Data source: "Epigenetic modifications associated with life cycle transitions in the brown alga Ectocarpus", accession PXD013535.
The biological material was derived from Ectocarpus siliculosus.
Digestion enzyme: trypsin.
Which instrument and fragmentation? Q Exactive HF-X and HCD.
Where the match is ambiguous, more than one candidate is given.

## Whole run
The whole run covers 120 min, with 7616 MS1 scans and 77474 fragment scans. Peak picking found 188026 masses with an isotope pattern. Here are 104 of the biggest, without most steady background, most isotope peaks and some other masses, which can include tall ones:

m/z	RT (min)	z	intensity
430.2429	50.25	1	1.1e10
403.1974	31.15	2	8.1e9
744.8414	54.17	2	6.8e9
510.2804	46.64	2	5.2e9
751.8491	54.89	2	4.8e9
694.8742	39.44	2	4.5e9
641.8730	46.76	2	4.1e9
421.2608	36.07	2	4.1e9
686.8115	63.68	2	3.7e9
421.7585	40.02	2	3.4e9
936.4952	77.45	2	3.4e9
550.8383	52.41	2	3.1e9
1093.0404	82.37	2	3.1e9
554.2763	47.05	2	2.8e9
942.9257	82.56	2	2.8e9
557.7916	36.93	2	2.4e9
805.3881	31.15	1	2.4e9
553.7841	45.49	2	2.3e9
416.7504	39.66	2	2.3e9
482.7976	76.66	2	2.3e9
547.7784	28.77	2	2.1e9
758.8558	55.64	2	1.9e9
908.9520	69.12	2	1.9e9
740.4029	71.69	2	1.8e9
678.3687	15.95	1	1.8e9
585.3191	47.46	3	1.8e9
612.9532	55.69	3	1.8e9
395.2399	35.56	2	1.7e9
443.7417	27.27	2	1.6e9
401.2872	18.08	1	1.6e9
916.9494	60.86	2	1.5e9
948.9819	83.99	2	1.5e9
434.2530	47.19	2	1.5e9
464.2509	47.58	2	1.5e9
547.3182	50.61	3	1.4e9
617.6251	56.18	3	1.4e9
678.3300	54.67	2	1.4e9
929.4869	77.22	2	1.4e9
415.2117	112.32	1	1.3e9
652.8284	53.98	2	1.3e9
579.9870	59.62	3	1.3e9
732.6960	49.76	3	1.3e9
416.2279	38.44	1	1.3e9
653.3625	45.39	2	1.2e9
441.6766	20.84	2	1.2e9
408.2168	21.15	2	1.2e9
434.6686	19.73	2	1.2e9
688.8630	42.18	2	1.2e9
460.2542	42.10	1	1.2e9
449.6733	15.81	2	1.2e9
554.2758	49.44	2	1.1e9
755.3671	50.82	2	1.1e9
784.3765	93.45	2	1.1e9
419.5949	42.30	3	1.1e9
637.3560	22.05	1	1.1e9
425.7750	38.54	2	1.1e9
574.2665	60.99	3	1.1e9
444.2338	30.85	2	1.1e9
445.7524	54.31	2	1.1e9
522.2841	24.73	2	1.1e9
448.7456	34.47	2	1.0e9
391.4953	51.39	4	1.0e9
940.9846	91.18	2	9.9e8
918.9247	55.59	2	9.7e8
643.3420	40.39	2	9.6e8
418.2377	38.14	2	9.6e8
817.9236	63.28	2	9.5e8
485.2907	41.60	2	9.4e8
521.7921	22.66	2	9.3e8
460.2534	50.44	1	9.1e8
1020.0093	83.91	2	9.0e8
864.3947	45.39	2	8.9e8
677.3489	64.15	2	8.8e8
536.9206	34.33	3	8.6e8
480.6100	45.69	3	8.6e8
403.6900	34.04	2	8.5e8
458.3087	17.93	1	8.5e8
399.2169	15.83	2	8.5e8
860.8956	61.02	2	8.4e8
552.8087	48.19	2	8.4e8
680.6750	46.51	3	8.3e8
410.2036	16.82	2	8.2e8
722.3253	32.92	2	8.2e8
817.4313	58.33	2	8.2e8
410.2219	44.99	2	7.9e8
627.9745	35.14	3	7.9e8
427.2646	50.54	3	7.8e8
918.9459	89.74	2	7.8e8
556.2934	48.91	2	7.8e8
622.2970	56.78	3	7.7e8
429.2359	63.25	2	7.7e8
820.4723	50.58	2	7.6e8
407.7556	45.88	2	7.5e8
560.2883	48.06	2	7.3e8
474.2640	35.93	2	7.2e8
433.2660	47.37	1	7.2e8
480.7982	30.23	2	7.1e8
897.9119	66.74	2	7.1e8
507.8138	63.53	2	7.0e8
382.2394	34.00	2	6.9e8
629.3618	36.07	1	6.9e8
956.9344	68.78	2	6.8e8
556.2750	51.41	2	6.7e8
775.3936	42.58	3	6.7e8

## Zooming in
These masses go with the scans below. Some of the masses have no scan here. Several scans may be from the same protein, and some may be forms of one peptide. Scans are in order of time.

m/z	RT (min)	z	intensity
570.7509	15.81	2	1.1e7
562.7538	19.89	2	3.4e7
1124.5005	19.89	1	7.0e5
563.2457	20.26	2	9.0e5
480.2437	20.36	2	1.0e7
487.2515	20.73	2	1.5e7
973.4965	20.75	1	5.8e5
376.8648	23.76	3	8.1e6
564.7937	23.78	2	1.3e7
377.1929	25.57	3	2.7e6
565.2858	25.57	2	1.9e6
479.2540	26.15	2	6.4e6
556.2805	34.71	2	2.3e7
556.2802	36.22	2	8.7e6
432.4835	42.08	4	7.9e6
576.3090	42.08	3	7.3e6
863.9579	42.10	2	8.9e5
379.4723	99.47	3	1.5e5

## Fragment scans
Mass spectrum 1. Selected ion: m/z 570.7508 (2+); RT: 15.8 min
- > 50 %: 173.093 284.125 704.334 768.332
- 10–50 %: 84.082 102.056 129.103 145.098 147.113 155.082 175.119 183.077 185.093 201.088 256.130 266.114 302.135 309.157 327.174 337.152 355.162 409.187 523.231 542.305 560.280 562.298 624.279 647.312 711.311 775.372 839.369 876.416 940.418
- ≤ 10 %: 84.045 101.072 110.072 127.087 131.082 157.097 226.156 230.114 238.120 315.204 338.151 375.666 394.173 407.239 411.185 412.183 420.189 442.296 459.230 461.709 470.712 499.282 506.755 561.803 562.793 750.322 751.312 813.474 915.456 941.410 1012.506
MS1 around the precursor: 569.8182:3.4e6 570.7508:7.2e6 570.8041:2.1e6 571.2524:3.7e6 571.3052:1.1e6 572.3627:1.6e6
Assigned peaks: {"175.119": "y1", "409.187": "y3", "523.231": "y4", "624.279": "y5", "711.311": "y6", "768.332": "y7", "839.369": "y8", "420.189": "y8^2+", "940.418": "y9", "470.712": "y9^2+", "201.088": "b2", "302.135": "b3", "459.230": "y4-64", "560.280": "y5-64", "647.312": "y6-64", "704.334": "y7-64", "750.322": "y7-18", "751.312": "y7-17", "375.666": "y7-18^2+", "775.372": "y8-64", "411.185": "y8-18^2+", "876.416": "y9-64", "461.709": "y9-18^2+", "183.077": "b2-18", "284.125": "b3-18", "355.162": "b4-18", "412.183": "b5-18", "102.056": "a1", "173.093": "a2", "230.114": "int. TAG", "84.045": "E-18 immonium"}
Peptide matches: {"EATAGSTNSM[Oxidation]R": "99%"}
Source protein: Pyruvate kinase (Esi_0349_0012, D7FYR2)

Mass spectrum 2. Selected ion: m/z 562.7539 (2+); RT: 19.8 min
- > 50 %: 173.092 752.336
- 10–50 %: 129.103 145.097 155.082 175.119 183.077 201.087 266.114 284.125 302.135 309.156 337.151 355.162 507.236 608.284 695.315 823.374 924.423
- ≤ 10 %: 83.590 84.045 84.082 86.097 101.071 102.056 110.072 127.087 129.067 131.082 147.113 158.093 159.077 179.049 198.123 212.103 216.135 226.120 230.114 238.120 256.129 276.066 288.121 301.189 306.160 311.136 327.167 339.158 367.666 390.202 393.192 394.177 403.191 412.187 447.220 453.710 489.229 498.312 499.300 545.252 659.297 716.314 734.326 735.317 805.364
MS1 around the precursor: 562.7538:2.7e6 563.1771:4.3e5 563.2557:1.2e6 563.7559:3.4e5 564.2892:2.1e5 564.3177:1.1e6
Relative to scan 1, this peptide measures about 15.99 Da lighter. Recurring here: that scan's b2, b3 and y1. Shifted by that mass: that scan's y3 to 393.192, y4 to 507.236, y5 to 608.284, y6 to 695.315, y7 to 752.336.
Assigned peaks: {"175.119": "y1", "306.160": "y2", "393.192": "y3", "507.236": "y4", "608.284": "y5", "695.315": "y6", "752.336": "y7", "823.374": "y8", "412.187": "y8^2+", "924.423": "y9", "201.087": "b2", "302.135": "b3", "158.093": "y1-17", "489.229": "y4-18", "339.158": "y6-18^2+", "734.326": "y7-18", "735.317": "y7-17", "367.666": "y7-18^2+", "805.364": "y8-18", "453.710": "y9-18^2+", "183.077": "b2-18", "284.125": "b3-18", "355.162": "b4-18", "102.056": "a1", "173.092": "a2", "101.071": "int. AG-28", "129.067": "int. AG", "212.103": "int. TAG-18", "230.114": "int. TAG", "84.045": "E-18 immonium"}
Peptide matches: {"EATAGSTNSMR": "99%"}
Source protein: Pyruvate kinase (Esi_0349_0012, D7FYR2)

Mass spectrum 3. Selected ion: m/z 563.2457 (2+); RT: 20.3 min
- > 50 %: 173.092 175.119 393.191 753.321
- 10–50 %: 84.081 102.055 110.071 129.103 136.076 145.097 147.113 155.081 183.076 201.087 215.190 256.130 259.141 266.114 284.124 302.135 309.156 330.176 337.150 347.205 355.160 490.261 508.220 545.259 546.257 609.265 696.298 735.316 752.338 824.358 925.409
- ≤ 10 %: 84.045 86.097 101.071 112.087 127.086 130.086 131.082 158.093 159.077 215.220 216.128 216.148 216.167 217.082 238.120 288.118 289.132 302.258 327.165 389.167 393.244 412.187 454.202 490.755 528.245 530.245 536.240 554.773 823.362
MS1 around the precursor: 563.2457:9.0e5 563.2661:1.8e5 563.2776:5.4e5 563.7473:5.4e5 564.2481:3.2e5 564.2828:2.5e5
Compared with scan 2, this peptide measures about 0.98 Da heavier. Shared peaks include that scan's b2, b3, y1 and y3. Moved by the same mass: that scan's y4 to 508.220, y5 to 609.265, y6 to 696.298, y7 to 753.321, y8 to 824.358.
Assigned peaks: {"175.119": "y1", "393.191": "y3", "508.220": "y4", "609.265": "y5", "696.298": "y6", "753.321": "y7", "824.358": "y8", "925.409": "y9", "201.087": "b2", "302.135": "b3", "158.093": "y1-17", "289.132": "y2-17", "735.316": "y7-18", "454.202": "y9-18^2+", "183.076": "b2-18", "284.124": "b3-18", "355.160": "b4-18", "412.187": "b5-18", "102.055": "a1", "173.092": "a2", "217.082": "int. TN[Deamidated]", "84.045": "E-18 immonium", "112.087": "R-17 immonium"}
Peptide matches: {"EATAGSTN[Deamidated]SMR": "99%"}
Source protein: Pyruvate kinase (Esi_0349_0012, D7FYR2)

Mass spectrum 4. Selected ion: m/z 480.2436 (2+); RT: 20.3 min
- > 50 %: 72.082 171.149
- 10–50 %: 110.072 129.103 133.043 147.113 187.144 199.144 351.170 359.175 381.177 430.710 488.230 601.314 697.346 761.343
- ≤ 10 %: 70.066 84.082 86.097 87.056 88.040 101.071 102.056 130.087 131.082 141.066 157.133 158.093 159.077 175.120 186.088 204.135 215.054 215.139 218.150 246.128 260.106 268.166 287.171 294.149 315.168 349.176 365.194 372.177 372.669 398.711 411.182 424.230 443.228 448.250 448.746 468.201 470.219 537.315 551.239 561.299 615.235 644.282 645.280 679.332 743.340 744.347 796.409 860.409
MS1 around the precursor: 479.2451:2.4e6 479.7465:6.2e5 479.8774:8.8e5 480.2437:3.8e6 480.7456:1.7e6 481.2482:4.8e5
Assigned peaks: {"147.113": "y1", "294.149": "y2", "351.170": "y3", "488.230": "y4", "601.314": "y5", "761.343": "y6", "381.177": "y6^2+", "860.409": "y7", "430.710": "y7^2+", "199.144": "b2", "359.175": "b3", "129.103": "y1-18", "130.087": "y1-17", "287.171": "y3-64", "424.230": "y4-64", "470.219": "y4-18", "537.315": "y5-64", "697.346": "y6-64", "349.176": "y6-64^2+", "398.711": "y7-64^2+", "171.149": "a2", "260.106": "int. VC[Carbamidomethyl]", "411.182": "int. C[Carbamidomethyl]IH", "468.201": "int. C[Carbamidomethyl]IHG", "72.082": "V immonium", "84.082": "K-17 immonium", "86.097": "L/I immonium", "110.072": "H immonium", "133.043": "C(cam) immonium"}
Peptide matches: {"VVC[Carbamidomethyl]IHGM[Oxidation]K": "99%"}
Source protein: Pyruvate kinase (Esi_0349_0012, D7FYR2)

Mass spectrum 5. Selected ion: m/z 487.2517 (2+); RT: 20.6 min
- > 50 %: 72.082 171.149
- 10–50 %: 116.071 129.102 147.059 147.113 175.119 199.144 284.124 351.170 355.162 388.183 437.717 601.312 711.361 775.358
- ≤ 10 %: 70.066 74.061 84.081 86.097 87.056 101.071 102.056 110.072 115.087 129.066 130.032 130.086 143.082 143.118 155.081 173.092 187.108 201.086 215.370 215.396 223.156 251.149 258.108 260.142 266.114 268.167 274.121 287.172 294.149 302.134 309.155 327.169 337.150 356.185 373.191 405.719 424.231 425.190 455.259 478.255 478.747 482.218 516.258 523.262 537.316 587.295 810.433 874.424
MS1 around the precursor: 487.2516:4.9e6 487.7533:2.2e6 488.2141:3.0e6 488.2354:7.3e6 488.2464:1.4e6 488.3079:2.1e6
Against scan 4, the neutral mass is about 14.02 Da heavier. The peaks in common include scan 4's b2, y1, y2, y3 and y5. Moved by the same mass, divided by the ion's charge: scan 4's b3 to 373.191, y6 to 775.358, y6^2+ to 388.183, y7 to 874.424, y7^2+ to 437.717.
Assigned peaks: {"147.113": "y1", "294.149": "y2", "351.170": "y3", "601.312": "y5", "775.358": "y6", "388.183": "y6^2+", "874.424": "y7", "437.717": "y7^2+", "199.144": "b2", "373.191": "b3", "129.102": "y1-18", "130.086": "y1-17", "287.172": "y3-64", "424.231": "y4-64", "537.316": "y5-64", "711.361": "y6-64", "356.185": "y6-64^2+", "810.433": "y7-64", "405.719": "y7-64^2+", "171.149": "a2", "223.156": "int. IH-28", "251.149": "int. IH", "274.121": "int. VC[Propionamide]", "482.218": "int. C[Propionamide]IHG", "72.082": "V immonium", "84.081": "K-17 immonium", "86.097": "L/I immonium", "110.072": "H immonium"}
Peptide matches: {"VVC[Propionamide]IHGM[Oxidation]K": "90%"}
Source protein: Pyruvate kinase (Esi_0349_0012, D7FYR2)

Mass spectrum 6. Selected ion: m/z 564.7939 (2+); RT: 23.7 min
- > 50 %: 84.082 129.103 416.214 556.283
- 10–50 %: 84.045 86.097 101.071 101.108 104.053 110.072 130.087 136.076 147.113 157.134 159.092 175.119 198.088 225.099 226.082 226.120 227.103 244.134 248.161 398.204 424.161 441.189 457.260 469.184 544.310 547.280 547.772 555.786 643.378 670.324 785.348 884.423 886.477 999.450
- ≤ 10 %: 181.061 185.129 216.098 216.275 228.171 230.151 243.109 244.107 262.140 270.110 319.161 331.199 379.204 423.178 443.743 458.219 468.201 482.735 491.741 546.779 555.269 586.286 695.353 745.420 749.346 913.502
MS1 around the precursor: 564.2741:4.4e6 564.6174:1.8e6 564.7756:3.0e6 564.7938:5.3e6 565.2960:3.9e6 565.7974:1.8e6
Assigned peaks: {"147.113": "y1", "262.140": "y2", "319.161": "y3", "416.214": "y4", "544.310": "y5", "643.378": "y6", "886.477": "y8", "443.743": "y8^2+", "243.109": "b2", "491.741": "b9^2+", "129.103": "y1-18", "130.087": "y1-17", "398.204": "y4-18", "225.099": "b2-18", "226.082": "b2-17", "468.201": "b4-18", "469.184": "b4-17", "482.735": "b9-18^2+", "101.071": "a1", "555.786": "parent-18^2+", "556.283": "parent-17^2+", "228.171": "int. VK", "244.107": "int. GW", "270.110": "int. PGD", "84.045": "Q-17 immonium", "84.082": "K-17 immonium", "101.108": "K immonium", "159.092": "W immonium"}
Peptide matches: {"QNGWVKPGDK": "99%"}
Source protein: Pyruvate kinase (Esi_0349_0012, D7FYR2)

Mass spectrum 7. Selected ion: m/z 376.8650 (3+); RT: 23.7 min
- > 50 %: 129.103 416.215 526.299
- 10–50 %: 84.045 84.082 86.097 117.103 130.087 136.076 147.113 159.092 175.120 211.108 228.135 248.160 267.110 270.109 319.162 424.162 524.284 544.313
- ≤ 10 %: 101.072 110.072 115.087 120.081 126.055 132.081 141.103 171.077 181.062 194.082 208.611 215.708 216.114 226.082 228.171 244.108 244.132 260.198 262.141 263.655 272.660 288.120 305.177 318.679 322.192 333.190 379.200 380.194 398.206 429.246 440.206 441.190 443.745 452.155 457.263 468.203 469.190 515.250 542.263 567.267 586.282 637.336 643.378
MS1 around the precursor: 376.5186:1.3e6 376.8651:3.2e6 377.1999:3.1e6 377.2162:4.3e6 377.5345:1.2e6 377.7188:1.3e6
The same neutral mass as scan 6, in a different charge state and at about the same time. The peaks in common include that scan's y1, y2, y3, y4, y5, y6 and y8^2+.
Assigned peaks: {"147.113": "y1", "262.141": "y2", "319.162": "y3", "416.215": "y4", "208.611": "y4^2+", "544.313": "y5", "272.660": "y5^2+", "643.378": "y6", "322.192": "y6^2+", "443.745": "y8^2+", "129.103": "y1-18", "130.087": "y1-17", "244.132": "y2-18", "398.206": "y4-18", "526.299": "y5-18", "263.655": "y5-18^2+", "226.082": "b2-17", "468.203": "b4-18", "469.190": "b4-17", "567.267": "b5-18", "101.072": "a1", "270.109": "int. PGD", "84.045": "Q-17 immonium", "84.082": "K-17 immonium", "159.092": "W immonium"}
Peptide matches: {"QNGWVKPGDK": "99%"}
Source protein: Pyruvate kinase (Esi_0349_0012, D7FYR2)
Further peaks fit a co-eluting peptide: KDVDGAYMTK, charge 3, m/z 376.52; its peaks: y2 248.160, y3 379.200, b5 515.250, y4 542.263, b6 586.282

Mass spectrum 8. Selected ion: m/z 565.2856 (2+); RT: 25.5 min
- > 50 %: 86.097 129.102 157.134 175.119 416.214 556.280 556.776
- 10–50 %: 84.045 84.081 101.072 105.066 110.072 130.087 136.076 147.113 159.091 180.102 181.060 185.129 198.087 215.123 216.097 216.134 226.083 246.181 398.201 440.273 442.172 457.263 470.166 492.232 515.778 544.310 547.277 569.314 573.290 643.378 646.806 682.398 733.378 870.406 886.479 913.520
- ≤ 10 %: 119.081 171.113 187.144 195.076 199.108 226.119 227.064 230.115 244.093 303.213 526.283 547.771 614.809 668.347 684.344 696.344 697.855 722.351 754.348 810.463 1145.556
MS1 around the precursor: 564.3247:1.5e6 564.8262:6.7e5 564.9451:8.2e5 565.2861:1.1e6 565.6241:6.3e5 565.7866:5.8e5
Relative to scan 6, the neutral mass is about 0.98 Da heavier. Recurring here: that scan's y1, y4, y5, y6 and y8. Shifted by that mass, divided by the ion's charge: that scan's b2 to 244.093, b9^2+ to 492.232.
Assigned peaks: {"147.113": "y1", "416.214": "y4", "544.310": "y5", "643.378": "y6", "886.479": "y8", "244.093": "b2", "492.232": "b9^2+", "129.102": "y1-18", "130.087": "y1-17", "398.201": "y4-18", "226.083": "b2-18", "227.064": "b2-17", "470.166": "b4-17", "696.344": "b6-18", "101.072": "a1", "216.097": "a2", "556.280": "parent-18^2+", "556.776": "parent-17^2+", "84.045": "Q-17 immonium", "84.081": "K-17 immonium", "159.091": "W immonium"}
Peptide matches: {"QN[Deamidated]GWVKPGDK": "98%"}
Source protein: Pyruvate kinase (Esi_0349_0012, D7FYR2)

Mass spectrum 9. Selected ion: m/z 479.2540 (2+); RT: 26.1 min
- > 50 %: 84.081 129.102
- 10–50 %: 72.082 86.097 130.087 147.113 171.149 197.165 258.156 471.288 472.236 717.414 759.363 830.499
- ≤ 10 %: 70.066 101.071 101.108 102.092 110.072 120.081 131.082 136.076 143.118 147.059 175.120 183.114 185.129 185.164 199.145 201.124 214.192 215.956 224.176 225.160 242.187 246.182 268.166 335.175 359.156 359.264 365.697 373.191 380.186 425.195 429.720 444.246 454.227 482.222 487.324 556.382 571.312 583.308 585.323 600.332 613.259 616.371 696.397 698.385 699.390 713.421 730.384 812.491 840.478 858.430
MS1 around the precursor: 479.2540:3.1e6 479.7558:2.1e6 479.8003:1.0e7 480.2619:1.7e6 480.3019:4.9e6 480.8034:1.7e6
Compared with scan 5, this peptide measures about 16.00 Da lighter. The peaks in common include scan 5's b2, b3 and y1. Shifted by that mass, divided by the ion's charge: scan 5's y3 to 335.175, y5 to 585.323, y6 to 759.363, y6^2+ to 380.186, y7 to 858.430.
Assigned peaks: {"147.113": "y1", "335.175": "y3", "472.236": "y4", "585.323": "y5", "759.363": "y6", "380.186": "y6^2+", "858.430": "y7", "429.720": "y7^2+", "199.145": "b2", "373.191": "b3", "129.102": "y1-18", "130.087": "y1-17", "171.149": "a2", "425.195": "int. C[Propionamide]IH", "482.222": "int. C[Propionamide]IHG", "72.082": "V immonium", "84.081": "K-17 immonium", "86.097": "L/I immonium", "101.108": "K immonium", "110.072": "H immonium"}
Peptide matches: {"VVC[Propionamide]IHGMK": "90%"}
Source protein: Pyruvate kinase (Esi_0349_0012, D7FYR2)

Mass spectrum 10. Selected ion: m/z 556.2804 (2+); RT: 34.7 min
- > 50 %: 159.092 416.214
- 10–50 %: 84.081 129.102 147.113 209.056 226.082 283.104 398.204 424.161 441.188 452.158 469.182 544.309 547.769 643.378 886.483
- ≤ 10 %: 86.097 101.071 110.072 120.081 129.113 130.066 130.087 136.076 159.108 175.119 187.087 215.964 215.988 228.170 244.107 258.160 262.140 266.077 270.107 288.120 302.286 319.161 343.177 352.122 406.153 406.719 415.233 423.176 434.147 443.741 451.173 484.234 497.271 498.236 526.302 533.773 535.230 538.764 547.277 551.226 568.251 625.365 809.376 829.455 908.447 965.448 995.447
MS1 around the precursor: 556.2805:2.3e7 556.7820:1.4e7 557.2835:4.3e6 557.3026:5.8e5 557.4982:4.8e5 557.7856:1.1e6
Against scan 7, the neutral mass is about 17.03 Da lighter. Recurring here: that scan's y1, y2, y3, y4, y5, y6 and y8^2+.
Assigned peaks: {"147.113": "y1", "262.140": "y2", "319.161": "y3", "416.214": "y4", "544.309": "y5", "643.378": "y6", "829.455": "y7", "415.233": "y7^2+", "886.483": "y8", "443.741": "y8^2+", "226.082": "b2", "283.104": "b3", "469.182": "b4", "568.251": "b5", "965.448": "b9", "129.102": "y1-18", "130.087": "y1-17", "398.204": "y4-18", "526.302": "y5-18", "625.365": "y6-18", "406.719": "y7-17^2+", "209.056": "b2-17", "266.077": "b3-17", "451.173": "b4-18", "452.158": "b4-17", "551.226": "b5-17", "441.188": "a4", "547.277": "parent-18^2+", "547.769": "parent-17^2+", "228.170": "int. VK", "244.107": "int. GW", "270.107": "int. PGD", "343.177": "int. GWV", "84.081": "K-17 immonium", "101.071": "Q immonium", "159.092": "W immonium"}
Peptide matches: {"[Gln->pyro-Glu]-QNGWVKPGDK": "99%"}
Source protein: Pyruvate kinase (Esi_0349_0012, D7FYR2)

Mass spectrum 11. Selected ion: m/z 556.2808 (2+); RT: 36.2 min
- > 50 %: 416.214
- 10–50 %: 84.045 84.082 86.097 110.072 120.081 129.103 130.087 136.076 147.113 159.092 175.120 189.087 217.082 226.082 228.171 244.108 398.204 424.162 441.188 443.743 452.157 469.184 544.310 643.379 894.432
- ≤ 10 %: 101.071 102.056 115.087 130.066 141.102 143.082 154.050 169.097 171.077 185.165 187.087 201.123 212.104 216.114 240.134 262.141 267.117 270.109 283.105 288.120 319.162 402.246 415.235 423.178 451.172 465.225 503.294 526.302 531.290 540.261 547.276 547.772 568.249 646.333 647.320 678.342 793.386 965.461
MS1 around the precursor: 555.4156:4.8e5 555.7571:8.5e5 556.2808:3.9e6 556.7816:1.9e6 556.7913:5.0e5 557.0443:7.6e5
Same precursor as scan 10. The peaks in common include that scan's y1, y2, y3, y4, y5, y6, y7^2+ and y8^2+.
Assigned peaks: {"147.113": "y1", "262.141": "y2", "319.162": "y3", "416.214": "y4", "544.310": "y5", "643.379": "y6", "415.235": "y7^2+", "443.743": "y8^2+", "226.082": "b2", "283.105": "b3", "469.184": "b4", "568.249": "b5", "129.103": "y1-18", "130.087": "y1-17", "398.204": "y4-18", "526.302": "y5-18", "451.172": "b4-18", "452.157": "b4-17", "678.342": "b6-18", "84.045": "a1", "441.188": "a4", "540.261": "a5", "547.276": "parent-18^2+", "547.772": "parent-17^2+", "216.114": "int. GW-28", "228.171": "int. VK", "244.108": "int. GW", "270.109": "int. PGD", "84.082": "K-17 immonium", "101.071": "Q immonium", "159.092": "W immonium"}
Peptide matches: {"[Gln->pyro-Glu]-QNGWVKPGDK": "99%"}
Source protein: Pyruvate kinase (Esi_0349_0012, D7FYR2)

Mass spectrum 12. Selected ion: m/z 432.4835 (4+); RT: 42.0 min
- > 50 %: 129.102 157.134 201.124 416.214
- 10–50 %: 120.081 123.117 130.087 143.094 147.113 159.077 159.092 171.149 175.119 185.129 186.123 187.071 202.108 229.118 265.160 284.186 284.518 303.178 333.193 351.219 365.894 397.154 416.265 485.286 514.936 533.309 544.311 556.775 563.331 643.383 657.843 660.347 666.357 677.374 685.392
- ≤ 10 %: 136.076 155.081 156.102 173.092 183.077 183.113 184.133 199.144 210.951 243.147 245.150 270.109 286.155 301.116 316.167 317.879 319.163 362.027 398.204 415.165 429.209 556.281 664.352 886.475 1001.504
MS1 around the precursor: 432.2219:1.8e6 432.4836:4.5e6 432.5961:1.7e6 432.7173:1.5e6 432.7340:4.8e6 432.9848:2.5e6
Compared with scan 8, this peptide measures about 597.35 Da heavier. Recurring here: that scan's y1, y4, y5, y6 and y8.
Assigned peaks: {"147.113": "y1", "319.163": "y3", "416.214": "y4", "544.311": "y5", "643.383": "y6", "886.475": "y8", "1001.504": "y9", "657.843": "y12^2+", "514.936": "y14^3+", "185.129": "b2", "129.102": "y1-18", "130.087": "y1-17", "398.204": "y4-18", "556.281": "y10-18^2+", "556.775": "y10-17^2+", "157.134": "a2", "270.109": "int. PGD", "301.116": "int. QN[Deamidated]G", "429.209": "int. GKQN[Deamidated]", "159.092": "W immonium"}
Peptide matches: {"AIDIGKQN[Deamidated]GWVKPGDK": "95%"}
Source protein: Pyruvate kinase (Esi_0349_0012, D7FYR2)

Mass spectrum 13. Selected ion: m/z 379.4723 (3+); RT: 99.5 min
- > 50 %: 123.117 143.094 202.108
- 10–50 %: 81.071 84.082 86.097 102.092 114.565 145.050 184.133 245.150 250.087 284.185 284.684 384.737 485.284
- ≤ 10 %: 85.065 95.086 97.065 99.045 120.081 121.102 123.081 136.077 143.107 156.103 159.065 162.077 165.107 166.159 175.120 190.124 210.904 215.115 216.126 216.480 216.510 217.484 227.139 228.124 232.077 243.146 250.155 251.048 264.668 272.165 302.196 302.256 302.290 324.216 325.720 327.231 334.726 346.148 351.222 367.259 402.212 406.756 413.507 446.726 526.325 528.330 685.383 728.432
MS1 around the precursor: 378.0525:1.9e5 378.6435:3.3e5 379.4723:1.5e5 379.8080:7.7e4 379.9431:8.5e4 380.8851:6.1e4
Assigned peaks: none made
Peptide matches: none found

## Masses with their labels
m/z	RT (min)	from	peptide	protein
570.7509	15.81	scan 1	EATAGSTNSM[Oxidation]R	Pyruvate kinase (D7FYR2)
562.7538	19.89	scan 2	EATAGSTNSMR	Pyruvate kinase (D7FYR2)
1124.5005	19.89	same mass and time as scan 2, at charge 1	EATAGSTNSMR	Pyruvate kinase (D7FYR2)
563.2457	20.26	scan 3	EATAGSTN[Deamidated]SMR	Pyruvate kinase (D7FYR2)
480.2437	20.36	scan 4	VVC[Carbamidomethyl]IHGM[Oxidation]K	Pyruvate kinase (D7FYR2)
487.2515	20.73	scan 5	VVC[Propionamide]IHGM[Oxidation]K	Pyruvate kinase (D7FYR2)
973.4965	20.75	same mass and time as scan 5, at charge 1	VVC[Propionamide]IHGM[Oxidation]K	Pyruvate kinase (D7FYR2)
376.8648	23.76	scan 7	QNGWVKPGDK	Pyruvate kinase (D7FYR2)
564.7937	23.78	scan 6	QNGWVKPGDK	Pyruvate kinase (D7FYR2)
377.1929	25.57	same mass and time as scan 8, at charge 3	QN[Deamidated]GWVKPGDK	Pyruvate kinase (D7FYR2)
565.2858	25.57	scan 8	QN[Deamidated]GWVKPGDK	Pyruvate kinase (D7FYR2)
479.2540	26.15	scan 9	VVC[Propionamide]IHGMK	Pyruvate kinase (D7FYR2)
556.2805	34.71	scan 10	[Gln->pyro-Glu]-QNGWVKPGDK	Pyruvate kinase (D7FYR2)
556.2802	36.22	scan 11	[Gln->pyro-Glu]-QNGWVKPGDK	Pyruvate kinase (D7FYR2)
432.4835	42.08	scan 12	AIDIGKQN[Deamidated]GWVKPGDK	Pyruvate kinase (D7FYR2)
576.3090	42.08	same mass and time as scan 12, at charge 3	AIDIGKQN[Deamidated]GWVKPGDK	Pyruvate kinase (D7FYR2)
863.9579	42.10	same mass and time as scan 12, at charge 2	AIDIGKQN[Deamidated]GWVKPGDK	Pyruvate kinase (D7FYR2)
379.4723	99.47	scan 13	no label	-

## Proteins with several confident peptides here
- Scans 1, 2, 3, 4, 5, 6, 7, 8, 9, 10, 11 and 12: 4 peptides of Pyruvate kinase (Esi_0349_0012, D7FYR2). These scans cover residues 465-499 of its 504 residues.